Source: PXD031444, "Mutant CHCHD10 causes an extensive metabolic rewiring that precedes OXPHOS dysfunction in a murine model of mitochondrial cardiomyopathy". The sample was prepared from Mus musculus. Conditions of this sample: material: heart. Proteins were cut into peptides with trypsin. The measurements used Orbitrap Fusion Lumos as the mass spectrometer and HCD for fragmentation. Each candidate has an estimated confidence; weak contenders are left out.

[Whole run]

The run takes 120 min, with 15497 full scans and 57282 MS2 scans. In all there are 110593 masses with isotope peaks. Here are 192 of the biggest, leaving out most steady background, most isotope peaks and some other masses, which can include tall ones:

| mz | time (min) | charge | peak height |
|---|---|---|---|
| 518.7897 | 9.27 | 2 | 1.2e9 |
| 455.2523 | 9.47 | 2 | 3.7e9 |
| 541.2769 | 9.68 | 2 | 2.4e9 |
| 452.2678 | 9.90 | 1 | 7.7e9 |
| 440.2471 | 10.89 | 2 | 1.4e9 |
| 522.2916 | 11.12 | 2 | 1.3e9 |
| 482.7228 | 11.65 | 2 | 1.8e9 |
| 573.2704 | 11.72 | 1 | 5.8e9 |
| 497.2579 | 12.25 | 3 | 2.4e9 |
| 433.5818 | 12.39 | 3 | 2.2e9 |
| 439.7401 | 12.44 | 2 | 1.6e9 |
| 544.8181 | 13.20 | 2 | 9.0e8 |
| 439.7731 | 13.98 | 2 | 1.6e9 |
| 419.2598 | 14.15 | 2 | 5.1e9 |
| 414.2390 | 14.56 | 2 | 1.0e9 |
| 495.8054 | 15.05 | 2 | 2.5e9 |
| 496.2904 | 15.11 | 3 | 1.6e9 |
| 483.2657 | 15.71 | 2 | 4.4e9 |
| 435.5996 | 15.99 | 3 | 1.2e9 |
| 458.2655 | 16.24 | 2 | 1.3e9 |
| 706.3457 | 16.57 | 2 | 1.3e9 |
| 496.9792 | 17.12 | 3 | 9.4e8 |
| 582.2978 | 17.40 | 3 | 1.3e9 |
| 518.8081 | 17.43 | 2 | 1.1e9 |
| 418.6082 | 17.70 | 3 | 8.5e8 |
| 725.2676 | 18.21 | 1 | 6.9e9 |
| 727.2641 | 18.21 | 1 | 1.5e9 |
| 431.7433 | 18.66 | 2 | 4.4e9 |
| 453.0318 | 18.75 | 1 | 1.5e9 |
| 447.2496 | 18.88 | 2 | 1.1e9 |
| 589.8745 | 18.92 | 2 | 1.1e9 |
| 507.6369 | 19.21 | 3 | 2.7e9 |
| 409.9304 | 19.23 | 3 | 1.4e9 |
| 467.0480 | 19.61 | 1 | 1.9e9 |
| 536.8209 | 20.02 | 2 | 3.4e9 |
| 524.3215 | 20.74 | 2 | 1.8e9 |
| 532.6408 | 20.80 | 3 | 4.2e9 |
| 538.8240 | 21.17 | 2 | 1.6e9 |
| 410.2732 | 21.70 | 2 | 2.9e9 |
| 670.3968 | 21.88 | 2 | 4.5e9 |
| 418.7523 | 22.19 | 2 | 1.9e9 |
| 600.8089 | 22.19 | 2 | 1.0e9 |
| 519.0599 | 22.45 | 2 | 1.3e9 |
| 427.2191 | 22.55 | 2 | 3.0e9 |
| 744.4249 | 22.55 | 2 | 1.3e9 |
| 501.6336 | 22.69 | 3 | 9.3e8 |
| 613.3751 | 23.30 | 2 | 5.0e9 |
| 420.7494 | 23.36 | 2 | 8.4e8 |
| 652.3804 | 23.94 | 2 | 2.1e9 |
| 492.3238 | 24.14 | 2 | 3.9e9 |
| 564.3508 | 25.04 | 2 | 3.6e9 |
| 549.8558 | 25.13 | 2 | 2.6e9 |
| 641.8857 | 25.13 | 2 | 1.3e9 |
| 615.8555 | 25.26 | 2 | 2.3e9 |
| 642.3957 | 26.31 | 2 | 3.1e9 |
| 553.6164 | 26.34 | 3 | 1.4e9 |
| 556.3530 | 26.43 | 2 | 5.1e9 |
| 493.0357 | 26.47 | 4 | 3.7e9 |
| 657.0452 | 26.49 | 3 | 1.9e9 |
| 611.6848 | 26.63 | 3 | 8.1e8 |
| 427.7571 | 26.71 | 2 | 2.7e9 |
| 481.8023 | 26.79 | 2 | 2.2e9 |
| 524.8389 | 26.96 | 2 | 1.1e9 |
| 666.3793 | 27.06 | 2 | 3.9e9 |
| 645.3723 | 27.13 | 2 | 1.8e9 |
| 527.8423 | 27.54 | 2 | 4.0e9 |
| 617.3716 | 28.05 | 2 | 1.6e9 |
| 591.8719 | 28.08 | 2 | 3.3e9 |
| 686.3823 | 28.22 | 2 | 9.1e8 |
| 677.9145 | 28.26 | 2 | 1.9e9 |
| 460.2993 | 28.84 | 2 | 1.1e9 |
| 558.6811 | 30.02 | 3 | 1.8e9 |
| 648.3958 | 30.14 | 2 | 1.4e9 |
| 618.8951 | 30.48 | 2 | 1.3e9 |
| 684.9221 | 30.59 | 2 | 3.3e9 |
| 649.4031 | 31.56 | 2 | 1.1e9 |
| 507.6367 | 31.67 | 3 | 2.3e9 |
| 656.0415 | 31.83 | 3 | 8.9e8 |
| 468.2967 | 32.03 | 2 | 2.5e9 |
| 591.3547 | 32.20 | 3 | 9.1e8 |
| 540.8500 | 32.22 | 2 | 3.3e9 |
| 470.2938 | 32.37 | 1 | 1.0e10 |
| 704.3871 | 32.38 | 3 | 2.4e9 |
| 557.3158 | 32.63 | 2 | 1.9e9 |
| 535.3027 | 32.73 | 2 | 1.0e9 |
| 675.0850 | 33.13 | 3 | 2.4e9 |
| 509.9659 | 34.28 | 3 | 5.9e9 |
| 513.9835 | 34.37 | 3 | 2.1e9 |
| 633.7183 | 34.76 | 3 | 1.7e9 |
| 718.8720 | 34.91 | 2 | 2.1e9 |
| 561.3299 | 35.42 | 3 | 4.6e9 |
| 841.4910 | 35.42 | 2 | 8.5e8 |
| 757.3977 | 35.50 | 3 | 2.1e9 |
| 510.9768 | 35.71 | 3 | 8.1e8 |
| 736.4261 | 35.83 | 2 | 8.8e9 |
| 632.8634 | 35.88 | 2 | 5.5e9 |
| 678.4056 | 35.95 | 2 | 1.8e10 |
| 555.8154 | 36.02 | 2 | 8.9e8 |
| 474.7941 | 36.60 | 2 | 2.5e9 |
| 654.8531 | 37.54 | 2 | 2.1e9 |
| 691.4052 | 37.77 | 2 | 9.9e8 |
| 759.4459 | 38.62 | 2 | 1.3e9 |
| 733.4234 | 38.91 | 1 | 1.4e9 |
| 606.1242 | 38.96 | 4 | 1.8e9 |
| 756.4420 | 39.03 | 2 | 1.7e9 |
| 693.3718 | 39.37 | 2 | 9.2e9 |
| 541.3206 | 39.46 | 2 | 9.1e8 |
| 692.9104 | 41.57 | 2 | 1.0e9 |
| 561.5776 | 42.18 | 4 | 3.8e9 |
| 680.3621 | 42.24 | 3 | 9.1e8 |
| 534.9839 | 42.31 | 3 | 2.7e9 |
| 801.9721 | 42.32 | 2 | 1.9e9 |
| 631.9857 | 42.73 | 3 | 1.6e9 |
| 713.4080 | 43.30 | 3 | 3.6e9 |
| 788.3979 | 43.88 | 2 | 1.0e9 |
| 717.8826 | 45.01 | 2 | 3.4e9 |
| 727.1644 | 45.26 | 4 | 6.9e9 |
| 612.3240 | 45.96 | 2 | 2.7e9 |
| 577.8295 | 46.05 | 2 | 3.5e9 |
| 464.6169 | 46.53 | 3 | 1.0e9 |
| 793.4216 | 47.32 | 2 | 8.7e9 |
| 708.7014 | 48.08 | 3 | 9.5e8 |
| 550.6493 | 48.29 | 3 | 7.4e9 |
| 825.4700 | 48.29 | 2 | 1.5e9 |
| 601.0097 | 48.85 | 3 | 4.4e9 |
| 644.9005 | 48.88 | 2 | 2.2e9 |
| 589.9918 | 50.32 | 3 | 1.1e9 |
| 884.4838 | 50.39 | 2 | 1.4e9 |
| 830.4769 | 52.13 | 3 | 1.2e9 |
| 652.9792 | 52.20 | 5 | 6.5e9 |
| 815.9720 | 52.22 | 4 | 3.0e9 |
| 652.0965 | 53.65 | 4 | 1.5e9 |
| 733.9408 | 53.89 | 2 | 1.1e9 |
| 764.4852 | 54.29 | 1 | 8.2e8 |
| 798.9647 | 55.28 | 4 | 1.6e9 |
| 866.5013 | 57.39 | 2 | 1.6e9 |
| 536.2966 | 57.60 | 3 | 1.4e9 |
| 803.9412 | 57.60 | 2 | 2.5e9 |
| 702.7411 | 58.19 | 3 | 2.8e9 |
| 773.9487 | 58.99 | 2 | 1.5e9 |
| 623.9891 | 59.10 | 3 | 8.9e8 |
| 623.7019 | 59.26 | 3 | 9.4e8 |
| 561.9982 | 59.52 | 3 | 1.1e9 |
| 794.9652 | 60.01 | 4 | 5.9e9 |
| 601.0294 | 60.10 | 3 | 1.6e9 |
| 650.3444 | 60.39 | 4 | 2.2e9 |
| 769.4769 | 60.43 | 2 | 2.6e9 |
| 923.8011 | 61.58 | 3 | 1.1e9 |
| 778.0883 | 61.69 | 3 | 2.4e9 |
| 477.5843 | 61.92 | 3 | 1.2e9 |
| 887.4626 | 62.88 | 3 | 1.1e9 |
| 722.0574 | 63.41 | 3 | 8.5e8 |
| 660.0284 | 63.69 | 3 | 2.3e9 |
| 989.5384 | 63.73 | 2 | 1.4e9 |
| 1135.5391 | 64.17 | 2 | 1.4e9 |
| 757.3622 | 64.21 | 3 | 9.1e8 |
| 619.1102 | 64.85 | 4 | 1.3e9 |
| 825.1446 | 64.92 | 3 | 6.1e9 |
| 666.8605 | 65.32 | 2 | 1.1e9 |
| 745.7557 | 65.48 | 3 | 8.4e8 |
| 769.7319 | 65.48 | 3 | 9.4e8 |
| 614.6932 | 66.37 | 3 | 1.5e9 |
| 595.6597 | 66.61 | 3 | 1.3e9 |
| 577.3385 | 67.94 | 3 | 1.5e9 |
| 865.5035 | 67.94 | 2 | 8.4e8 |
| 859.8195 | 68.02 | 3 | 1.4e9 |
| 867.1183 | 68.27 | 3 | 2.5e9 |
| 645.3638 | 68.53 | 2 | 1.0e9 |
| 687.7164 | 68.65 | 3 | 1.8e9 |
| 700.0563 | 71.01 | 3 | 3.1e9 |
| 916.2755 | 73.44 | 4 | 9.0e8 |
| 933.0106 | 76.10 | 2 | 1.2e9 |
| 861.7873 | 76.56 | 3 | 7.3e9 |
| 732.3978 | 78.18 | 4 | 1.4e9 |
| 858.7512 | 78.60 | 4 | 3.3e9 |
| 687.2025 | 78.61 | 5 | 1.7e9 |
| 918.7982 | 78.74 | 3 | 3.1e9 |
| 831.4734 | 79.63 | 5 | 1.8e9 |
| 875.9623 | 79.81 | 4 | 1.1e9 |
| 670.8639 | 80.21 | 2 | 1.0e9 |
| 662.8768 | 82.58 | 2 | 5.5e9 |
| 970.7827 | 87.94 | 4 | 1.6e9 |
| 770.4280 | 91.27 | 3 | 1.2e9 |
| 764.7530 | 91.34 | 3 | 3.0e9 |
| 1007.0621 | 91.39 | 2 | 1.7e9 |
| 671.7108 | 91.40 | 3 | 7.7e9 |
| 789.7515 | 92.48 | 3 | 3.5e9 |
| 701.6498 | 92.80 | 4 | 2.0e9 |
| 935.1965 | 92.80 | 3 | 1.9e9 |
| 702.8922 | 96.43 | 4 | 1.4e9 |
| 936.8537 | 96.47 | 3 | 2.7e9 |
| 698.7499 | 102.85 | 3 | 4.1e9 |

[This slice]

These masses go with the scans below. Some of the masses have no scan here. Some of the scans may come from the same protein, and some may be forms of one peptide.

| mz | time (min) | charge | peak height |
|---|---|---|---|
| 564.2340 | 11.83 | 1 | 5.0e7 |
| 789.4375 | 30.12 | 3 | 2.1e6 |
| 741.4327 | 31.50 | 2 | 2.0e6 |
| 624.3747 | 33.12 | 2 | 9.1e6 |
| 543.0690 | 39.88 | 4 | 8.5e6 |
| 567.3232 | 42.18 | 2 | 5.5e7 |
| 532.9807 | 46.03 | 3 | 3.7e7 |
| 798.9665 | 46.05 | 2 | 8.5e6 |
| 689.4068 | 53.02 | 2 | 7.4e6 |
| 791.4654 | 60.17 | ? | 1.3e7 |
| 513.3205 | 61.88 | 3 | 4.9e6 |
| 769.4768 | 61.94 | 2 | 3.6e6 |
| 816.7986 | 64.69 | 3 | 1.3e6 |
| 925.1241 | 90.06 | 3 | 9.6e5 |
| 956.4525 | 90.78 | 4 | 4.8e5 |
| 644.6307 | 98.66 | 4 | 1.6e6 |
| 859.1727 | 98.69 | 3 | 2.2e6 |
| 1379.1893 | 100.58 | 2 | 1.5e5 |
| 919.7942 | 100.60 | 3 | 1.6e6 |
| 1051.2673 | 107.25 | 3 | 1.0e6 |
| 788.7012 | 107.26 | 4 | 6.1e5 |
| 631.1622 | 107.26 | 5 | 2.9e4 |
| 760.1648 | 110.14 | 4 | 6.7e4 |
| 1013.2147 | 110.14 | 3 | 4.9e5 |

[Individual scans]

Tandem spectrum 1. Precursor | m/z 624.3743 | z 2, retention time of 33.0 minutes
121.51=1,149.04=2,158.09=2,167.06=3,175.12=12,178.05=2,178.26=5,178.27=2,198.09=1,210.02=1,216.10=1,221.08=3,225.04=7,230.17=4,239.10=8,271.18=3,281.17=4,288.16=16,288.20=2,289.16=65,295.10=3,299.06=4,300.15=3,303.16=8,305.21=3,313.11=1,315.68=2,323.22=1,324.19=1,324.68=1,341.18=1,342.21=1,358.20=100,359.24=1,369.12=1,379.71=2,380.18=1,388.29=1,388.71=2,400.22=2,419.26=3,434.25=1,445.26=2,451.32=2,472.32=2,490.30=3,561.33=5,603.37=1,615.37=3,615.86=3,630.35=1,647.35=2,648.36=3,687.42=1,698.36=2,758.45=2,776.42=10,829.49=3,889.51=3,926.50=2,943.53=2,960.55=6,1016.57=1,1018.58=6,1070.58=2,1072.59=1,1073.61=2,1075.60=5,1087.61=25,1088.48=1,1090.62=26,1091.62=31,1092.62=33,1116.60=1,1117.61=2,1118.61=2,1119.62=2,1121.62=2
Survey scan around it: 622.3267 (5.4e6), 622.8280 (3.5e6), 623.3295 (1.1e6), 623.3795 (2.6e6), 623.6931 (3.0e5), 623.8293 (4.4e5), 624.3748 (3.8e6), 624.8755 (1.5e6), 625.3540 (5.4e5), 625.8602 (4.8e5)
First choice: [TMTpro]-NAASQLAIR
Reliability: very strong
Protein: Large ribosomal subunit protein mL45 (Mrpl45, Q9D0Q7)
Labelled peaks: 158.09 y1-NH3+, 175.12 y1+, 271.18 y2-NH3+, 288.20 y2+, 305.21 intact tag, 342.21 y3-NH3+, 359.24 y3+, 419.26 b1+, 472.32 y4+, 490.30 b2+, 561.33 b3+, 615.37 precursor-H2O++, 615.86 precursor-NH3++, 630.35 b4-H2O+, 648.36 b4+, 687.42 y6+, 758.45 y7+, 776.42 b5+, 829.49 y8+, 889.51 b6+, 960.55 b7+

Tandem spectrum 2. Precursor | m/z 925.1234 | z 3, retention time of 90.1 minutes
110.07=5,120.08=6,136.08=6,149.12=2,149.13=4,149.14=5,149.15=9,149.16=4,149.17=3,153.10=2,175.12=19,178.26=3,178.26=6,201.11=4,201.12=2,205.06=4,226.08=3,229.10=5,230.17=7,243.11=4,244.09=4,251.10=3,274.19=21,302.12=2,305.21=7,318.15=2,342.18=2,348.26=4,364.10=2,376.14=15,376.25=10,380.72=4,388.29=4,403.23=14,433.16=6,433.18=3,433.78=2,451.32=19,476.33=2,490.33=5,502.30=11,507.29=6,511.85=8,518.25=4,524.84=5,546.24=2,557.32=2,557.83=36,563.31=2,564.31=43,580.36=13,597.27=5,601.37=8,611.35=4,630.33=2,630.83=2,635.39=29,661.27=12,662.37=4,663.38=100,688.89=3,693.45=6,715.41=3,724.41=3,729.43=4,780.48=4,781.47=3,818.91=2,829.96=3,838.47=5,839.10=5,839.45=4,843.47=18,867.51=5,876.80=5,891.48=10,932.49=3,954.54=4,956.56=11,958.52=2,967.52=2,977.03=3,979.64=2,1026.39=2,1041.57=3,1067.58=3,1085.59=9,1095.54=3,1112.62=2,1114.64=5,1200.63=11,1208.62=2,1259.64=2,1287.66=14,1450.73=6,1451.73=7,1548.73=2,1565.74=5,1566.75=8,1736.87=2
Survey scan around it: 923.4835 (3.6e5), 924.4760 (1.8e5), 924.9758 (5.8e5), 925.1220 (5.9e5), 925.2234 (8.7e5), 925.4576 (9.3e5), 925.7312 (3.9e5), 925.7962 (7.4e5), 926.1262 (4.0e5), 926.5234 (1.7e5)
First choice: [TMTpro]-AMGVPMM[Oxidation]GLDYSDEINQVVEVR
Reliability: strong
Protein: Pregnancy zone protein (Pzp, Q61838)
Labelled peaks: 136.08 imm. Y, 175.12 y1+, 201.11 int. PM-CO, 205.06 int. M[Oxidation]G, 229.10 int. PM, 243.11 int. NQ, 251.10 int. YS, 274.19 y2+, 305.21 intact tag, 318.15 int. M[Oxidation]GL, 342.18 int. NQV, 348.26 a1+, 376.14 int. PMM[Oxidation], 376.25 b1+, 403.23 y3+, 433.16 int. PMM[Oxidation]G, 433.18 int. M[Oxidation]GLD, 502.30 y4+, 507.29 b2+, 546.24 int. PMM[Oxidation]GL, 564.31 b3+, 601.37 y5+, 635.39 a4+, 661.27 int. PMM[Oxidation]GLD, 663.38 b4+, 729.43 y6+, 843.47 y7+, 891.48 b6+, 956.56 y8+, 1067.58 y9-H2O+, 1085.59 y9+, 1095.54 b8+, 1200.63 y10+, 1208.62 b9+, 1259.64 b10-CH4SO+, 1287.66 y11+, 1450.73 y12+, 1451.73 y12+ 13C, 1548.73 y13-NH3+, 1565.74 y13+, 1566.75 y13+ 13C

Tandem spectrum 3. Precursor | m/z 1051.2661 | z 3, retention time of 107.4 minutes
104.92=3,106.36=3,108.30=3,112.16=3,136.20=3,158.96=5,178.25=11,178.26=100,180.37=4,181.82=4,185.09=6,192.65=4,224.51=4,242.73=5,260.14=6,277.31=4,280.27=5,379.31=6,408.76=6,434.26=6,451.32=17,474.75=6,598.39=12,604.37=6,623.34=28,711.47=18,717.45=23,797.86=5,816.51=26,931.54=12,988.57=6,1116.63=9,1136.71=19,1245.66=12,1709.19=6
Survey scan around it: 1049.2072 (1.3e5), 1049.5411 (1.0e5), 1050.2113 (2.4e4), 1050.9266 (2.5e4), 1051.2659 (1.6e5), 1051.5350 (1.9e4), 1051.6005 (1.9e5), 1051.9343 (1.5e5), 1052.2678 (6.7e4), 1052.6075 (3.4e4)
First choice: [TMTpro]-ELGLVDGQELAVADVTTPQTVLFK[TMTpro]
Reliability: very strong
Protein: NEDD8-activating enzyme E1 catalytic subunit (Uba3, Q8C878)
Labelled peaks: 434.26 b1+, 451.32 y1+, 598.39 y2+, 604.37 b3+, 711.47 y3+, 717.45 b4+, 816.51 b5+, 931.54 b6+, 988.57 b7+, 1116.63 b8+, 1136.71 y7+, 1245.66 b9+

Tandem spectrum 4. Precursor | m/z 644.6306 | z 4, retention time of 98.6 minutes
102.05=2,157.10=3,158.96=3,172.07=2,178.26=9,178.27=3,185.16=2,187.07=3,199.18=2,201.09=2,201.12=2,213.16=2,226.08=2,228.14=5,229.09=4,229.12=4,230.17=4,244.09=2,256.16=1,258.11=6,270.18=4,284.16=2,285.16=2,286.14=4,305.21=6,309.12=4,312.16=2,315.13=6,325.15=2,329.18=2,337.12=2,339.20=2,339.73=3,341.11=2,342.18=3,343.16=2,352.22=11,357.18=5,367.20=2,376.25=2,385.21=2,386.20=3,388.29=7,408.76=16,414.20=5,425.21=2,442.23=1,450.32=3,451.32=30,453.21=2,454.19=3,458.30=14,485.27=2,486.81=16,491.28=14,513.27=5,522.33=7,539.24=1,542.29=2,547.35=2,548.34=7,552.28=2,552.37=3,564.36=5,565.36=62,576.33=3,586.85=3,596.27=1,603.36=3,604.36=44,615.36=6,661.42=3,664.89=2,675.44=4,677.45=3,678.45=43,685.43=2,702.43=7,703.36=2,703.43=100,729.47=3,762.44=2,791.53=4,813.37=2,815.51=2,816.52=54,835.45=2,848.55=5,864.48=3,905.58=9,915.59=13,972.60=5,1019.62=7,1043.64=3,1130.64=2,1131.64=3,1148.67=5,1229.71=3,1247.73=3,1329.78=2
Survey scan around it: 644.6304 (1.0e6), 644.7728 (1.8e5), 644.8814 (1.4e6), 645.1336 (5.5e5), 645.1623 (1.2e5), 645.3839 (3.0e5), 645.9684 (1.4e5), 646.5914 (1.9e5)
First choice: [TMTpro]-ADLVIVGAEGVVENGGIINK[TMTpro]
Reliability: very strong
Protein: Translation initiation factor eIF2B subunit alpha (Eif2b1, Q99LC8)
Labelled peaks: 102.05 imm. E, 157.10 int. VG, 172.07 int. NG, 185.16 int. LV-CO, 187.07 int. EG, 201.09 int. AE, 201.12 int. DL-CO, 213.16 int. LV, 226.08 int. EN-H2O, 228.14 int. IN, 229.09 int. NGG, 229.12 int. DL, 244.09 int. EN, 256.16 int. GVV, 258.11 int. GAE, 270.18 int. IVG, 286.14 int. EGV, 305.21 intact tag, 315.13 int. GAEG, 325.15 int. VEN-H2O, 339.73 y3++, 342.18 int. NGGI, 343.16 int. VEN, 357.18 int. VGAE, 376.25 b1+, 385.21 int. EGVV, 442.23 int. VVEN, 451.32 y1+, 491.28 b2+, 548.34 y2-NH3+, 565.36 y2+, 604.36 b3+, 615.36 y9-H2O++, 661.42 y3-NH3+, 664.89 y10-H2O++, 675.44 a4+, 678.45 y3+, 685.43 b4-H2O+, 703.43 b4+, 791.53 y4+, 816.52 b5+, 848.55 y5+, 905.58 y6+, 915.59 b6+, 972.60 b7+, 1019.62 y7+, 1043.64 b8+, 1130.64 y8-H2O+, 1131.64 y8-NH3+, 1148.67 y8+, 1229.71 b10+, 1247.73 y9+, 1329.78 y10-NH3+

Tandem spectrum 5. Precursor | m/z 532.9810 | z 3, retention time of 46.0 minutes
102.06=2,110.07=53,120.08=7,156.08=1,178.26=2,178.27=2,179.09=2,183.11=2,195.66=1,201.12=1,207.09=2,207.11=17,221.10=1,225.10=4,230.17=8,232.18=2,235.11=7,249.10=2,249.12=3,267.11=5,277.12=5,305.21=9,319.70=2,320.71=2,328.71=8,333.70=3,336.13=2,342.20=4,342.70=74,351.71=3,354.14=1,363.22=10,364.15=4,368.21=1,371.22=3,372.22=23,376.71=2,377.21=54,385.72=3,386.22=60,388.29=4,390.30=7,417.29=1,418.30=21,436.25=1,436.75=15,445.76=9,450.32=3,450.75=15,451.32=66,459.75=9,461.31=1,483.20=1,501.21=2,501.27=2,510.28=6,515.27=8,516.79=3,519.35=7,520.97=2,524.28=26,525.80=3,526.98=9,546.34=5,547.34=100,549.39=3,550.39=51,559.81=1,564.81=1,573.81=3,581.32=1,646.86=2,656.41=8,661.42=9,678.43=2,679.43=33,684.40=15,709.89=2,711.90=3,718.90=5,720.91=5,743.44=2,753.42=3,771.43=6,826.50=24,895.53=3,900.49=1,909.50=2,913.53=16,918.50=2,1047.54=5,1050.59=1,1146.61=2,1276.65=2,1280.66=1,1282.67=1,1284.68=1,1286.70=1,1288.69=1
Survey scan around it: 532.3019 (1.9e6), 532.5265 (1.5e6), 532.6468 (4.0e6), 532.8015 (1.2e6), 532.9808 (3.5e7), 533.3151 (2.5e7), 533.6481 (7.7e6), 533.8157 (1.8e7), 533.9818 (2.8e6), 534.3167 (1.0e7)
First choice: [TMTpro]-IEHSFEVK[TMTpro]
Reliability: very strong
Protein: Pregnancy zone protein (Pzp, Q61838)
Labelled peaks: 102.06 imm. E, 110.07 imm. H, 120.08 imm. F, 207.09 int. HS-H2O, 207.11 int. SF-CO, 225.10 int. HS, 235.11 int. SF, 249.10 int. EH-H2O, 249.12 int. FE-CO, 267.11 int. EH, 277.12 int. FE, 305.21 intact tag, 333.70 b3-H2O++, 336.13 int. EHS-H2O, 342.70 b3++, 354.14 int. EHS, 364.15 int. SFE, 377.21 b4-H2O++, 386.22 b4++, 390.30 a1+, 418.30 b1+, 450.75 b5-H2O++, 451.32 y1+, 459.75 b5++, 501.21 int. EHSF, 515.27 b6-H2O++, 516.79 y6-H2O++, 519.35 a2+, 524.28 b6++, 525.80 y6++, 526.98 precursor-H2O+++, 547.34 b2+, 550.39 y2+, 564.81 b7-H2O++, 573.81 b7++, 581.32 y7-H2O++, 656.41 a3+, 661.42 y3-H2O+, 679.43 y3+, 684.40 b3+, 743.44 a4+, 753.42 b4-H2O+, 771.43 b4+, 826.50 y4+, 895.53 y5-H2O+, 900.49 b5-H2O+, 913.53 y5+, 918.50 b5+, 1047.54 b6+, 1050.59 y6+, 1146.61 b7+

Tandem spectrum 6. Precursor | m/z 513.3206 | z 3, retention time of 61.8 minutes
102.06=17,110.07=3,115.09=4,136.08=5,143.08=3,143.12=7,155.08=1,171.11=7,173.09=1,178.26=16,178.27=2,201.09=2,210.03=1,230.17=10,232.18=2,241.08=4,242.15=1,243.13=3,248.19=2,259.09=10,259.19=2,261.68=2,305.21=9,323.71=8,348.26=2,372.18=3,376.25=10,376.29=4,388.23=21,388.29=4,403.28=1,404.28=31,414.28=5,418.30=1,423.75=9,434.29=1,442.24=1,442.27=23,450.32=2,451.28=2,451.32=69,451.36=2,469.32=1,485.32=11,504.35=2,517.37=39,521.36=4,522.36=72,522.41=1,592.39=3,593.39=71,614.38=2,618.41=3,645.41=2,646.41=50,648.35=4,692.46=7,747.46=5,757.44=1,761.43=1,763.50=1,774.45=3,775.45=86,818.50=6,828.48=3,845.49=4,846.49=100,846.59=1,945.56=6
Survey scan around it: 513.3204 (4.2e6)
First choice: [TMTpro]-VLEEAVAAK[TMTpro]
Reliability: very strong
Protein: Translation initiation factor eIF2B subunit alpha (Eif2b1, Q99LC8)
Labelled peaks: 102.06 imm. E, 115.09 int. AA-CO, 143.08 int. AA, 143.12 int. AV-CO, 171.11 int. AV, 173.09 int. EA-CO, 201.09 int. EA, 241.08 int. EE-H2O, 242.15 int. AVA, 243.13 int. LE, 259.09 int. EE, 261.68 y2++, 305.21 intact tag, 372.18 int. LEE, 376.29 a1+, 404.28 b1+, 434.29 y1-NH3+, 451.32 y1+, 504.35 y2-H2O+, 517.37 b2+, 522.36 y2+, 593.39 y3+, 618.41 a3+, 646.41 b3+, 692.46 y4+, 747.46 a4+, 757.44 b4-H2O+, 763.50 y5+, 775.45 b4+, 818.50 a5+, 828.48 b5-H2O+, 846.49 b5+, 945.56 b6+

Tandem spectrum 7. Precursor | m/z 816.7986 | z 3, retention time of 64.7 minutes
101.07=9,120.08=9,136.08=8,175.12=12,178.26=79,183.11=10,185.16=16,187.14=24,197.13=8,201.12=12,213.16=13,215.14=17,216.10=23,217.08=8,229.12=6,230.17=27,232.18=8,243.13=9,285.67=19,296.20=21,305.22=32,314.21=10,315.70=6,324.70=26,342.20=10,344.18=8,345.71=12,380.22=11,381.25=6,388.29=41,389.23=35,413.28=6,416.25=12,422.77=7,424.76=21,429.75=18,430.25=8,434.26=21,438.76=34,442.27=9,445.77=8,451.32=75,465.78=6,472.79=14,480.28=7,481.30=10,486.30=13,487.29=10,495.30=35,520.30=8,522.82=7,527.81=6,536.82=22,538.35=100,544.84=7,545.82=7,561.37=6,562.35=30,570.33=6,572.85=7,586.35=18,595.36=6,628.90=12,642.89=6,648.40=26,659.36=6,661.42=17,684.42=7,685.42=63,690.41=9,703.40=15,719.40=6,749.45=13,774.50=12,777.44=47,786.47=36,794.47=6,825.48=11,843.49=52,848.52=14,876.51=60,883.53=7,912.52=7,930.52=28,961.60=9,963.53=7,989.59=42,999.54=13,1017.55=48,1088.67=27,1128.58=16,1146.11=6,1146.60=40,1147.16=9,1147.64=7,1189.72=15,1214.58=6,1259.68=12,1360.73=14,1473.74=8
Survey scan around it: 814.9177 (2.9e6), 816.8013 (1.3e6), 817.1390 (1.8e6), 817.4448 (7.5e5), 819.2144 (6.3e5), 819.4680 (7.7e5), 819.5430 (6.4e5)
First choice: SQK[TMTpro]EVLVTIESSGTFSK[TMTpro]
Reliability: very strong
Protein: Pregnancy zone protein (Pzp, Q61838)
Labelled peaks: 101.07 imm. Q, 120.08 imm. F, 183.11 int. VT-H2O, 185.16 int. VL-CO, 187.14 int. TI-CO, 197.13 int. TI-H2O, 201.12 int. VT, 213.16 int. VL, 215.14 int. TI, 216.10 b2+, 217.08 int. ES, 229.12 int. EV, 243.13 int. IE, 296.20 int. LVT-H2O, 305.22 intact tag, 314.21 int. LVT, 315.70 b3-H2O++, 324.70 b3++, 342.20 int. EVL, 344.18 int. TIE, 380.22 b4-H2O++, 389.23 b4++, 413.28 int. VLVT, 429.75 b5-H2O++, 430.25 b5-NH3++, 438.76 b5++, 451.32 y1+, 486.30 b6-H2O++, 495.30 b6++, 538.35 y2+, 544.84 b7++, 561.37 int. QK[TMTpro], 562.35 int. K[TMTpro]E, 586.35 b8-H2O++, 595.36 b8++, 642.89 b9-H2O++, 648.40 b3+, 661.42 int. K[TMTpro]EV, 685.42 y3+, 690.41 int. QK[TMTpro]E, 749.45 a4+, 774.50 int. K[TMTpro]EVL, 777.44 b4+, 786.47 y4+, 825.48 y5-H2O+, 843.49 y5+, 848.52 a5+, 876.51 b5+, 912.52 y6-H2O+, 930.52 y6+, 961.60 a6+, 989.59 b6+, 999.54 b16++, 1017.55 y7+, 1088.67 b7+, 1128.58 y8-H2O+, 1146.60 y8+, 1189.72 b8+, 1259.68 y9+, 1360.73 y10+

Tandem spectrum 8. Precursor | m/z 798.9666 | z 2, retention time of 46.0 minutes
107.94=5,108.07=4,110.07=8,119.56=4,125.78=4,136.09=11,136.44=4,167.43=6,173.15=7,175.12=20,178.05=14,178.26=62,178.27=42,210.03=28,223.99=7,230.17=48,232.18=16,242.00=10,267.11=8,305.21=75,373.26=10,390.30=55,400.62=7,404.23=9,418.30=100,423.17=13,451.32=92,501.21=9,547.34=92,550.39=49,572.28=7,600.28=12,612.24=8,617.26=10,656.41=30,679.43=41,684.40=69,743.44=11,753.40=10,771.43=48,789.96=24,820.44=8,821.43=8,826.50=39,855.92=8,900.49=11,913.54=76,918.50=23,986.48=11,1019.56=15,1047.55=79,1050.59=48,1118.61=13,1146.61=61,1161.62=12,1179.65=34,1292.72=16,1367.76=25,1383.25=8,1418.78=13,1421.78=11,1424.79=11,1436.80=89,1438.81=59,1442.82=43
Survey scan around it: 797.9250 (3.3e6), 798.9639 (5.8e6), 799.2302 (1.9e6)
Same neutral mass as scan 5, in a different charge state and at about the same time. Recurring here: scan 5's b6+, b7+, y1+, y2+, y3+, y4+, y5+ and y6+.
First choice: [TMTpro]-IEHSFEVK[TMTpro]
Reliability: very strong
Protein: Pregnancy zone protein (Pzp, Q61838)
Labelled peaks: 110.07 imm. H, 267.11 int. EH, 305.21 intact tag, 390.30 a1+, 418.30 b1+, 451.32 y1+, 501.21 int. EHSF, 547.34 b2+, 550.39 y2+, 656.41 a3+, 679.43 y3+, 684.40 b3+, 743.44 a4+, 771.43 b4+, 789.96 precursor-H2O++, 826.50 y4+, 900.49 b5-H2O+, 913.54 y5+, 918.50 b5+, 1047.55 b6+, 1050.59 y6+, 1118.61 a7+, 1146.61 b7+, 1161.62 y7-H2O+

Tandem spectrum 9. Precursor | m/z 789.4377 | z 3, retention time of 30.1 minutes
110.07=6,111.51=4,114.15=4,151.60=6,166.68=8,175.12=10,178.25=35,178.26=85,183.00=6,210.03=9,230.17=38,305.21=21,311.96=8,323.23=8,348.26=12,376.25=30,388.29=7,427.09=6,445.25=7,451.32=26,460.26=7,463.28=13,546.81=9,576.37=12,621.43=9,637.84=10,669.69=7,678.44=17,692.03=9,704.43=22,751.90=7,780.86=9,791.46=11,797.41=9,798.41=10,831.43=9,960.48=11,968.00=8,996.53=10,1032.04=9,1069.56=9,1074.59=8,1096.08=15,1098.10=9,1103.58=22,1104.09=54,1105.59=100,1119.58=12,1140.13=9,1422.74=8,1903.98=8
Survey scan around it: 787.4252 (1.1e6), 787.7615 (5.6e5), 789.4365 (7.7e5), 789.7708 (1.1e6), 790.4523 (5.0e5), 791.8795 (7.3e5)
First choice: [TMTpro]-ASLQSGSRPGQEGEGGLK[TMTpro]
Reliability: very strong
Protein: Protein HEXIM1 (Hexim1, Q8R409)
Labelled peaks: 305.21 intact tag, 348.26 a1+, 376.25 b1+, 451.32 y1+, 463.28 b2+, 576.37 b3+, 621.43 y3+, 678.44 y4+, 704.43 b4+, 751.90 b12++, 791.46 b5+, 1074.59 b8-NH3+

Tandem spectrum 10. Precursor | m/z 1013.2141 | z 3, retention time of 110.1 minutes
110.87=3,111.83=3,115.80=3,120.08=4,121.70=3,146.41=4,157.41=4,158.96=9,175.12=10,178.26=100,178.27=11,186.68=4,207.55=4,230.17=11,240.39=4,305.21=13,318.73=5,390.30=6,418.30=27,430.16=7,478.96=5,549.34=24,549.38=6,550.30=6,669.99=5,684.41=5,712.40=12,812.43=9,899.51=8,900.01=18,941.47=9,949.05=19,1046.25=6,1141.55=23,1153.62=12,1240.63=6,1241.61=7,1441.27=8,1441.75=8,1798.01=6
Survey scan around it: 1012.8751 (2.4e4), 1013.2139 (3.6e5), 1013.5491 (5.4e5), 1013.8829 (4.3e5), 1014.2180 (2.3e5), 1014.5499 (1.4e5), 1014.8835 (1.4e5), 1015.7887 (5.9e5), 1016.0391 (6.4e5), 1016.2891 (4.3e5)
First choice: [TMTpro]-LMYGQEDVPK[TMTpro]DVLEYVVFER
Reliability: very strong
Protein: Large ribosomal subunit protein mL45 (Mrpl45, Q9D0Q7)
Labelled peaks: 120.08 imm. F, 175.12 y1+, 305.21 intact tag, 390.30 a1+, 418.30 b1+, 430.16 int. GQED, 549.34 b2+, 550.30 y4+, 684.41 a3+, 712.40 b3+, 812.43 y6+, 899.51 y12++, 941.47 y7+, 949.05 y13++, 1141.55 b7+, 1153.62 y9+, 1240.63 b8+, 1798.01 y12+

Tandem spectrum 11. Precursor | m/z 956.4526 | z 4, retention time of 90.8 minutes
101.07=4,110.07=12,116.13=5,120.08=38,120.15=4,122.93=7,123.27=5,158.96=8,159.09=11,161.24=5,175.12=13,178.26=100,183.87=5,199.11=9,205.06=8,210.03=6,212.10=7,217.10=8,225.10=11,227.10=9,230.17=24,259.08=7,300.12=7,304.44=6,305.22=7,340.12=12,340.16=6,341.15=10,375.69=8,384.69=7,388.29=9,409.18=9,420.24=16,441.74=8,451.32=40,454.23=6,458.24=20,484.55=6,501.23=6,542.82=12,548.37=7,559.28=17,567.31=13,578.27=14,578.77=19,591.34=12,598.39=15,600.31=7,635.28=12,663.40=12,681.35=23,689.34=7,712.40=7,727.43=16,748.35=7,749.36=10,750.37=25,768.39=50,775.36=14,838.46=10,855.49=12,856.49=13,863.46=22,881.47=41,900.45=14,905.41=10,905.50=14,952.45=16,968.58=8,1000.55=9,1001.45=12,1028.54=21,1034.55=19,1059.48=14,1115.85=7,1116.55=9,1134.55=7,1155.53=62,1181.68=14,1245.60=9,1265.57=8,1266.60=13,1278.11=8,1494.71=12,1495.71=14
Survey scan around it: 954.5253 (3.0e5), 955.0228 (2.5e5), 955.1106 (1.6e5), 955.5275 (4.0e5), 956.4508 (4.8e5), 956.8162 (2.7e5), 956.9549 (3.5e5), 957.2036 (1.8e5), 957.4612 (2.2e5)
First choice: [TMTpro]-DFNSIFSEM[Oxidation]GAWTLPSHSPELPGPESETPGER via the M+1 peak
Reliability: weak
Also possible: [TMTpro]-DFNSIFSEMGAW[Oxidation]TLPSHSPELPGPESETPGER via the M+1 peak (very weak); [TMTpro]-DFNSIFSEMGAWTLPSH[Oxidation]SPELPGPESETPGER via the M+1 peak (very weak); [TMTpro]-DFNSIFSEMGAWTLP[Oxidation]SHSPELPGPESETPGER via the M+1 peak (very weak)
Protein: HCLS1-associated protein X-1 (Hax1, O35387)
Labelled peaks (first sequence): 110.07 imm. H, 120.08 imm. F, 159.09 imm. W, 175.12 y1+, 305.22 intact tag, 409.18 int. PSHS, 420.24 b1+, 458.24 y4+, 501.23 y9++, 559.28 y5+, 567.31 b2+, 578.27 y11++, 578.77 y11++ 13C, 635.28 int. PSHSPE, 681.35 b3+, 750.37 b4-H2O+, 768.39 b4+, 775.36 y7+, 863.46 b5-H2O+, 881.47 b5+, 1000.55 a6+, 1001.45 y9+, 1028.54 b6+, 1155.53 y11+, 1494.71 y14+, 1495.71 y14+ 13C

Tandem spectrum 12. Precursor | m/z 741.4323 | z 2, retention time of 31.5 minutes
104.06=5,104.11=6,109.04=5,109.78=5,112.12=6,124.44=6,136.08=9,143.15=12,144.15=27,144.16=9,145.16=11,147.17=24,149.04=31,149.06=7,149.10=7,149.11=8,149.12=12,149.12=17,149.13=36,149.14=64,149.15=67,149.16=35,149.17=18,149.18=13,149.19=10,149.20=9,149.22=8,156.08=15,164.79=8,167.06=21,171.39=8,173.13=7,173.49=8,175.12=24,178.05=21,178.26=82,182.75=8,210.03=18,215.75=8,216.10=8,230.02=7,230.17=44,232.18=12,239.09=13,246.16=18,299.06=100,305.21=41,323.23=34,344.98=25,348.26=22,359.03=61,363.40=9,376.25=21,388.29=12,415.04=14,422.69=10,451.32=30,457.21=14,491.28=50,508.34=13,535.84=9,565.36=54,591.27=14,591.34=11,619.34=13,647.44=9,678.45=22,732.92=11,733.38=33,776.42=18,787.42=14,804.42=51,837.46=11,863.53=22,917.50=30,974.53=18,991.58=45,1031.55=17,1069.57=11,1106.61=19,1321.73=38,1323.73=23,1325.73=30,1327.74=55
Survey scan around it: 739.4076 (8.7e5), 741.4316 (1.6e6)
First choice: [TMTpro]-ADGANALGGK[TMTpro]
Reliability: very strong
Protein: Voltage-dependent L-type calcium channel subunit alpha-1C (Cacna1c, Q01815)
Labelled peaks: 305.21 intact tag, 348.26 a1+, 376.25 b1+, 451.32 y1+, 491.28 b2+, 508.34 y2+, 565.36 y3+, 591.34 a4+, 619.34 b4+, 678.45 y4+, 732.92 precursor-NH3++, 733.38 b5+, 776.42 a6+, 804.42 b6+, 863.53 y6+, 917.50 b7+, 974.53 b8+, 991.58 y8+, 1031.55 b9+, 1106.61 y9+

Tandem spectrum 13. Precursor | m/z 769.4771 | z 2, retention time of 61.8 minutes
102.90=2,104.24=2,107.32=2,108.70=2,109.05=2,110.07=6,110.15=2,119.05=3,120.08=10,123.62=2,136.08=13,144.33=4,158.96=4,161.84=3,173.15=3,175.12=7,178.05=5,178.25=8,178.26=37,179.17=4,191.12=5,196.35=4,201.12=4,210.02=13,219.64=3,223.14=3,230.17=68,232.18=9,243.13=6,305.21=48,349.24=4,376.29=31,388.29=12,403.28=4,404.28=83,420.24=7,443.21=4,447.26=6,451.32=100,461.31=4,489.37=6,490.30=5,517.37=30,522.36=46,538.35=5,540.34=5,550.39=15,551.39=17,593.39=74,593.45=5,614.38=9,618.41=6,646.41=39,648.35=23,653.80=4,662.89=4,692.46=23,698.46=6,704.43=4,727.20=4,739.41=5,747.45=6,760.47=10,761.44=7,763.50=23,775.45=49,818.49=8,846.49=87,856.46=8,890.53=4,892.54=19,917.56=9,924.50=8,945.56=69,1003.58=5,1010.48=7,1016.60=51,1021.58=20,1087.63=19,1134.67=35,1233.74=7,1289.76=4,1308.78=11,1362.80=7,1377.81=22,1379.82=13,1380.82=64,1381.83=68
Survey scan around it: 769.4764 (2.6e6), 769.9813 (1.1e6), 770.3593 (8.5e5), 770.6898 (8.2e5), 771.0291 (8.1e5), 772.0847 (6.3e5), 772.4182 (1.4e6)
The same neutral mass as scan 6, at another charge and at about the same time. Shared peaks include scan 6's b4+, b5+, b6+, y1+, y2+, y3+, y4+ and y5+.
First choice: [TMTpro]-VLEEAVAAK[TMTpro]
Reliability: very strong
Protein: Translation initiation factor eIF2B subunit alpha (Eif2b1, Q99LC8)
Labelled peaks: 243.13 int. LE, 305.21 intact tag, 376.29 a1+, 404.28 b1+, 443.21 int. LEEA, 451.32 y1+, 489.37 a2+, 517.37 b2+, 522.36 y2+, 593.39 y3+, 618.41 a3+, 646.41 b3+, 692.46 y4+, 747.45 a4+, 760.47 precursor-H2O++, 763.50 y5+, 775.45 b4+, 818.49 a5+, 846.49 b5+, 892.54 y6+, 917.56 a6+, 945.56 b6+, 1003.58 y7-H2O+, 1016.60 b7+, 1021.58 y7+, 1087.63 b8+, 1134.67 y8+

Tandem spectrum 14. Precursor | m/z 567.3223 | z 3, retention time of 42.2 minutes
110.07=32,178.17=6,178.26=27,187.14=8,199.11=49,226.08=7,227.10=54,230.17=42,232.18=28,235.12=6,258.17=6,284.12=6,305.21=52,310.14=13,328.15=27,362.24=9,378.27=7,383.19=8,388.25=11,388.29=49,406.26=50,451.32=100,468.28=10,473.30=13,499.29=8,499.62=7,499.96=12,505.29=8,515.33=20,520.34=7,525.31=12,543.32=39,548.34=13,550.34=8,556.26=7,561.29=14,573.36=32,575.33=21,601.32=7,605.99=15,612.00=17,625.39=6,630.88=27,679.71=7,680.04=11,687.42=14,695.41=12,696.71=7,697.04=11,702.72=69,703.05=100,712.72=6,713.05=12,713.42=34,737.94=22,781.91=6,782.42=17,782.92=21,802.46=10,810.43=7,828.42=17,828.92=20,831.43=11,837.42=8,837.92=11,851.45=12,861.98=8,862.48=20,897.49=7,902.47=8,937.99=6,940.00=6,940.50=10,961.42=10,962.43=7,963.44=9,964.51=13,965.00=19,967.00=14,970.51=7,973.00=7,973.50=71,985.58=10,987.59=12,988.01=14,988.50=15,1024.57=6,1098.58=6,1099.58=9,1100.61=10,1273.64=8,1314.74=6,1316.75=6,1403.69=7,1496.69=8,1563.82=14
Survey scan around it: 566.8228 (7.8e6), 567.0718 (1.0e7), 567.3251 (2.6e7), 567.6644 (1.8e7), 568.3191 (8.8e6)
First choice: no reliable match

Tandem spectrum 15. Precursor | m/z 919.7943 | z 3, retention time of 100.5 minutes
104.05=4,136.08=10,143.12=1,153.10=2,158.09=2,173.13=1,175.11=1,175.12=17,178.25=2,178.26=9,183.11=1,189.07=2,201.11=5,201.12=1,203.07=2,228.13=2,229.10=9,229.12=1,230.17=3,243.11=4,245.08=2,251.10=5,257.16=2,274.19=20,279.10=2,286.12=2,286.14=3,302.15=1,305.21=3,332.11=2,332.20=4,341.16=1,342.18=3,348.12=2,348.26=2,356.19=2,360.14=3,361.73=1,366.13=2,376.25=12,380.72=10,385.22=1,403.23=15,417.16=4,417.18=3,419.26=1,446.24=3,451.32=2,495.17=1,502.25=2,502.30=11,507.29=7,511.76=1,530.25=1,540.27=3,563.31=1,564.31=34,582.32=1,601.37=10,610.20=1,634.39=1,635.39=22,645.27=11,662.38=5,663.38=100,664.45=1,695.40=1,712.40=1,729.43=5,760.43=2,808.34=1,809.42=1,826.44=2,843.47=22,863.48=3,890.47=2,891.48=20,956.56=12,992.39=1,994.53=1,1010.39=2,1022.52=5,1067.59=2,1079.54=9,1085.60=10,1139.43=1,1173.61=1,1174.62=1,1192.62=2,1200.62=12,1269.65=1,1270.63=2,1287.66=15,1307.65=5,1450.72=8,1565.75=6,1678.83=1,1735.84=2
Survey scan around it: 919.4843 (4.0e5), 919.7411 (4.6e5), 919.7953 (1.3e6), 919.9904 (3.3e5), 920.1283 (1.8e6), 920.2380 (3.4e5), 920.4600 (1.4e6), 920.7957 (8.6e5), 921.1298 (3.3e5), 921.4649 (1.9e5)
Compared with scan 2, this peptide measures about 15.99 Da lighter. Recurring here: that scan's y6+, y7+, y8+, y9+, y10+, y11+, y12+ and y13+. Shifted by that mass: that scan's b8+ to 1079.54, b9+ to 1192.62.
First choice: [TMTpro]-AMGVPMMGLDYSDEINQVVEVR
Reliability: very strong
Protein: Pregnancy zone protein (Pzp, Q61838)
Labelled peaks: 104.05 imm. M, 136.08 imm. Y, 158.09 y1-NH3+, 175.12 y1+, 189.07 int. MG, 201.11 int. PM-CO, 201.12 int. LD-CO, 203.07 int. SD, 228.13 int. IN, 229.10 int. PM, 229.12 int. LD, 243.11 int. NQ, 245.08 int. DE, 251.10 int. YS, 257.16 y2-NH3+, 274.19 y2+, 279.10 int. DY, 286.14 int. GLD, 302.15 int. MGL, 305.21 intact tag, 332.11 int. SDE, 342.18 int. NQV, 348.12 int. DYS-H2O, 348.26 a1+, 356.19 int. INQ, 360.14 int. PMM, 366.13 int. DYS, 376.25 b1+, 385.22 y3-H2O+, 403.23 y3+, 417.16 int. PMMG, 417.18 int. MGLD, 495.17 int. YSDE, 502.30 y4+, 507.29 b2+, 530.25 int. PMMGL, 564.31 b3+, 601.37 y5+, 635.39 a4+, 645.27 int. PMMGLD, 663.38 b4+, 712.40 y6-NH3+, 729.43 y6+, 760.43 b5+, 826.44 y7-NH3+, 843.47 y7+, 863.48 a6+, 891.48 b6+, 956.56 y8+, 994.53 a7+, 1022.52 b7+, 1067.59 y9-H2O+, 1079.54 b8+, 1085.60 y9+, 1174.62 b9-H2O+, 1192.62 b9+, 1200.62 y10+, 1269.65 y11-H2O+, 1270.63 y11-NH3+, 1287.66 y11+, 1307.65 b10+, 1450.72 y12+, 1565.75 y13+, 1678.83 y14+, 1735.84 y15+

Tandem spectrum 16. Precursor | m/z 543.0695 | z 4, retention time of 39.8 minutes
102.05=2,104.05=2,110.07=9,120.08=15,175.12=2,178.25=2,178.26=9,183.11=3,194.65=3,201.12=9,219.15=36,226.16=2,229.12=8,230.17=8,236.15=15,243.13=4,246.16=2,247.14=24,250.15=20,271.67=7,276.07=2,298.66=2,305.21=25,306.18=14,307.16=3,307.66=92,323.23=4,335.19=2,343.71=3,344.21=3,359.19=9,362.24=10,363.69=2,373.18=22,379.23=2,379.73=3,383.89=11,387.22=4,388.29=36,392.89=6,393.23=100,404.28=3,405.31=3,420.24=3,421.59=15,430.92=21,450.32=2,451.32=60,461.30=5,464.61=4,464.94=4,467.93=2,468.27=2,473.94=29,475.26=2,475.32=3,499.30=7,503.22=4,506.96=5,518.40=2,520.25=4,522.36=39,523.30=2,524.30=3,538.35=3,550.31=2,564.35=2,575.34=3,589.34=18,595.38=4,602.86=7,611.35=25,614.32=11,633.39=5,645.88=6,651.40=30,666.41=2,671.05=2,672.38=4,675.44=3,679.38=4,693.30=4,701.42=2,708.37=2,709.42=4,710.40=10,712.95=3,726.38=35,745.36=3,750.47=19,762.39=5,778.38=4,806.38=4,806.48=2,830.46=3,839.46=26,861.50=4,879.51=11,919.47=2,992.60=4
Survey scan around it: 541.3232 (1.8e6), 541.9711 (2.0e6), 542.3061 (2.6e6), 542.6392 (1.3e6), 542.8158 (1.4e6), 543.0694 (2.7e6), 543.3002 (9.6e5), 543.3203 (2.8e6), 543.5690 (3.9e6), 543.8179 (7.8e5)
First choice: [TMTpro]-GHDMK[TMTpro]IEVEAK[TMTpro]
Reliability: very strong
Protein: Pregnancy zone protein (Pzp, Q61838)
Labelled peaks: 102.05 imm. E, 104.05 imm. M, 110.07 imm. H, 201.12 int. EV-CO, 226.16 y1++, 229.12 int. EV, 243.13 int. IE, 250.15 b2++, 298.66 b3-H2O++, 305.21 intact tag, 307.66 b3++, 362.24 b1+, 373.18 b4++, 393.23 b5+++, 430.92 b6+++, 451.32 y1+, 473.94 b7+++, 499.30 b2+, 506.96 b8+++, 522.36 y2+, 564.35 int. MK[TMTpro], 589.34 b5++, 614.32 b3+, 633.39 y3-H2O+, 645.88 b6++, 651.40 y3+, 675.44 int. K[TMTpro]IE, 679.38 int. DMK[TMTpro], 710.40 b7++, 712.95 y7++, 745.36 b4+, 750.47 y4+, 806.48 int. MK[TMTpro]IE, 861.50 y5-H2O+, 879.51 y5+, 992.60 y6+

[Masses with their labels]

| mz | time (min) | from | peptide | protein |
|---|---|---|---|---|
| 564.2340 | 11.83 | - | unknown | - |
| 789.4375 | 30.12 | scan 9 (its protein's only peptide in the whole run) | [TMTpro]-ASLQSGSRPGQEGEGGLK[TMTpro] | Hexim1 (rests on one peptide) |
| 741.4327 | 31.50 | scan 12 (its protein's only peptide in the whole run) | [TMTpro]-ADGANALGGK[TMTpro] | Cacna1c (rests on one peptide) |
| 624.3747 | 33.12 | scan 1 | [TMTpro]-NAASQLAIR | Mrpl45 |
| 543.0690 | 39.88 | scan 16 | [TMTpro]-GHDMK[TMTpro]IEVEAK[TMTpro] | Pzp |
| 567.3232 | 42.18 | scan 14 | unknown | - |
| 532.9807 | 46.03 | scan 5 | [TMTpro]-IEHSFEVK[TMTpro] | Pzp |
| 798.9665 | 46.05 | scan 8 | [TMTpro]-IEHSFEVK[TMTpro] | Pzp |
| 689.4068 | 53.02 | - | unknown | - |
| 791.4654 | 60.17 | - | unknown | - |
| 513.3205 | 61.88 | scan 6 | [TMTpro]-VLEEAVAAK[TMTpro] | Eif2b1 |
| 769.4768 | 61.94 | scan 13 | [TMTpro]-VLEEAVAAK[TMTpro] | Eif2b1 |
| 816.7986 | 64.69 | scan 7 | SQK[TMTpro]EVLVTIESSGTFSK[TMTpro] | Pzp |
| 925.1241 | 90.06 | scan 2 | [TMTpro]-AMGVPMM[Oxidation]GLDYSDEINQVVEVR | Pzp |
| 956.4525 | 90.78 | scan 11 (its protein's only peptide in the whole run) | [TMTpro]-DFNSIFSEM[Oxidation]GAWTLPSHSPELPGPESETPGER via the M+1 peak (site uncertain) | Hax1 (rests on one peptide) |
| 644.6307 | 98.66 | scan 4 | [TMTpro]-ADLVIVGAEGVVENGGIINK[TMTpro] | Eif2b1 |
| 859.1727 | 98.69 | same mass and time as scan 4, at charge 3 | [TMTpro]-ADLVIVGAEGVVENGGIINK[TMTpro] | Eif2b1 |
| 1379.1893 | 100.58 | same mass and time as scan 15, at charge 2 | [TMTpro]-AMGVPMMGLDYSDEINQVVEVR | Pzp |
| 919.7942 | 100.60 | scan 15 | [TMTpro]-AMGVPMMGLDYSDEINQVVEVR | Pzp |
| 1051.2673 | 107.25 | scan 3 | [TMTpro]-ELGLVDGQELAVADVTTPQTVLFK[TMTpro] | Uba3 |
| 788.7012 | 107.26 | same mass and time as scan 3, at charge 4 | [TMTpro]-ELGLVDGQELAVADVTTPQTVLFK[TMTpro] | Uba3 |
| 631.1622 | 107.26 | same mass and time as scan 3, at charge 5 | [TMTpro]-ELGLVDGQELAVADVTTPQTVLFK[TMTpro] | Uba3 |
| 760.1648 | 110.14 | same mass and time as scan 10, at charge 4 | [TMTpro]-LMYGQEDVPK[TMTpro]DVLEYVVFER | Mrpl45 |
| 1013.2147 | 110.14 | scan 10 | [TMTpro]-LMYGQEDVPK[TMTpro]DVLEYVVFER | Mrpl45 |

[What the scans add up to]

- Scans 1 and 10: 2 peptides of Large ribosomal subunit protein mL45 (Mrpl45, Q9D0Q7). These scans cover residues 115-123 and 231-250 of its 306 residues.
- Scans 2, 5, 7, 8, 15 and 16: 4 peptides of Pregnancy zone protein (Pzp, Q61838). These scans cover residues 213-220, 314-324, 719-740 and 1290-1306 of its 1495 residues.
- Scans 4, 6 and 13: 2 peptides of Translation initiation factor eIF2B subunit alpha (Eif2b1, Q99LC8). These scans cover residues 137-145 and 190-209 of its 305 residues.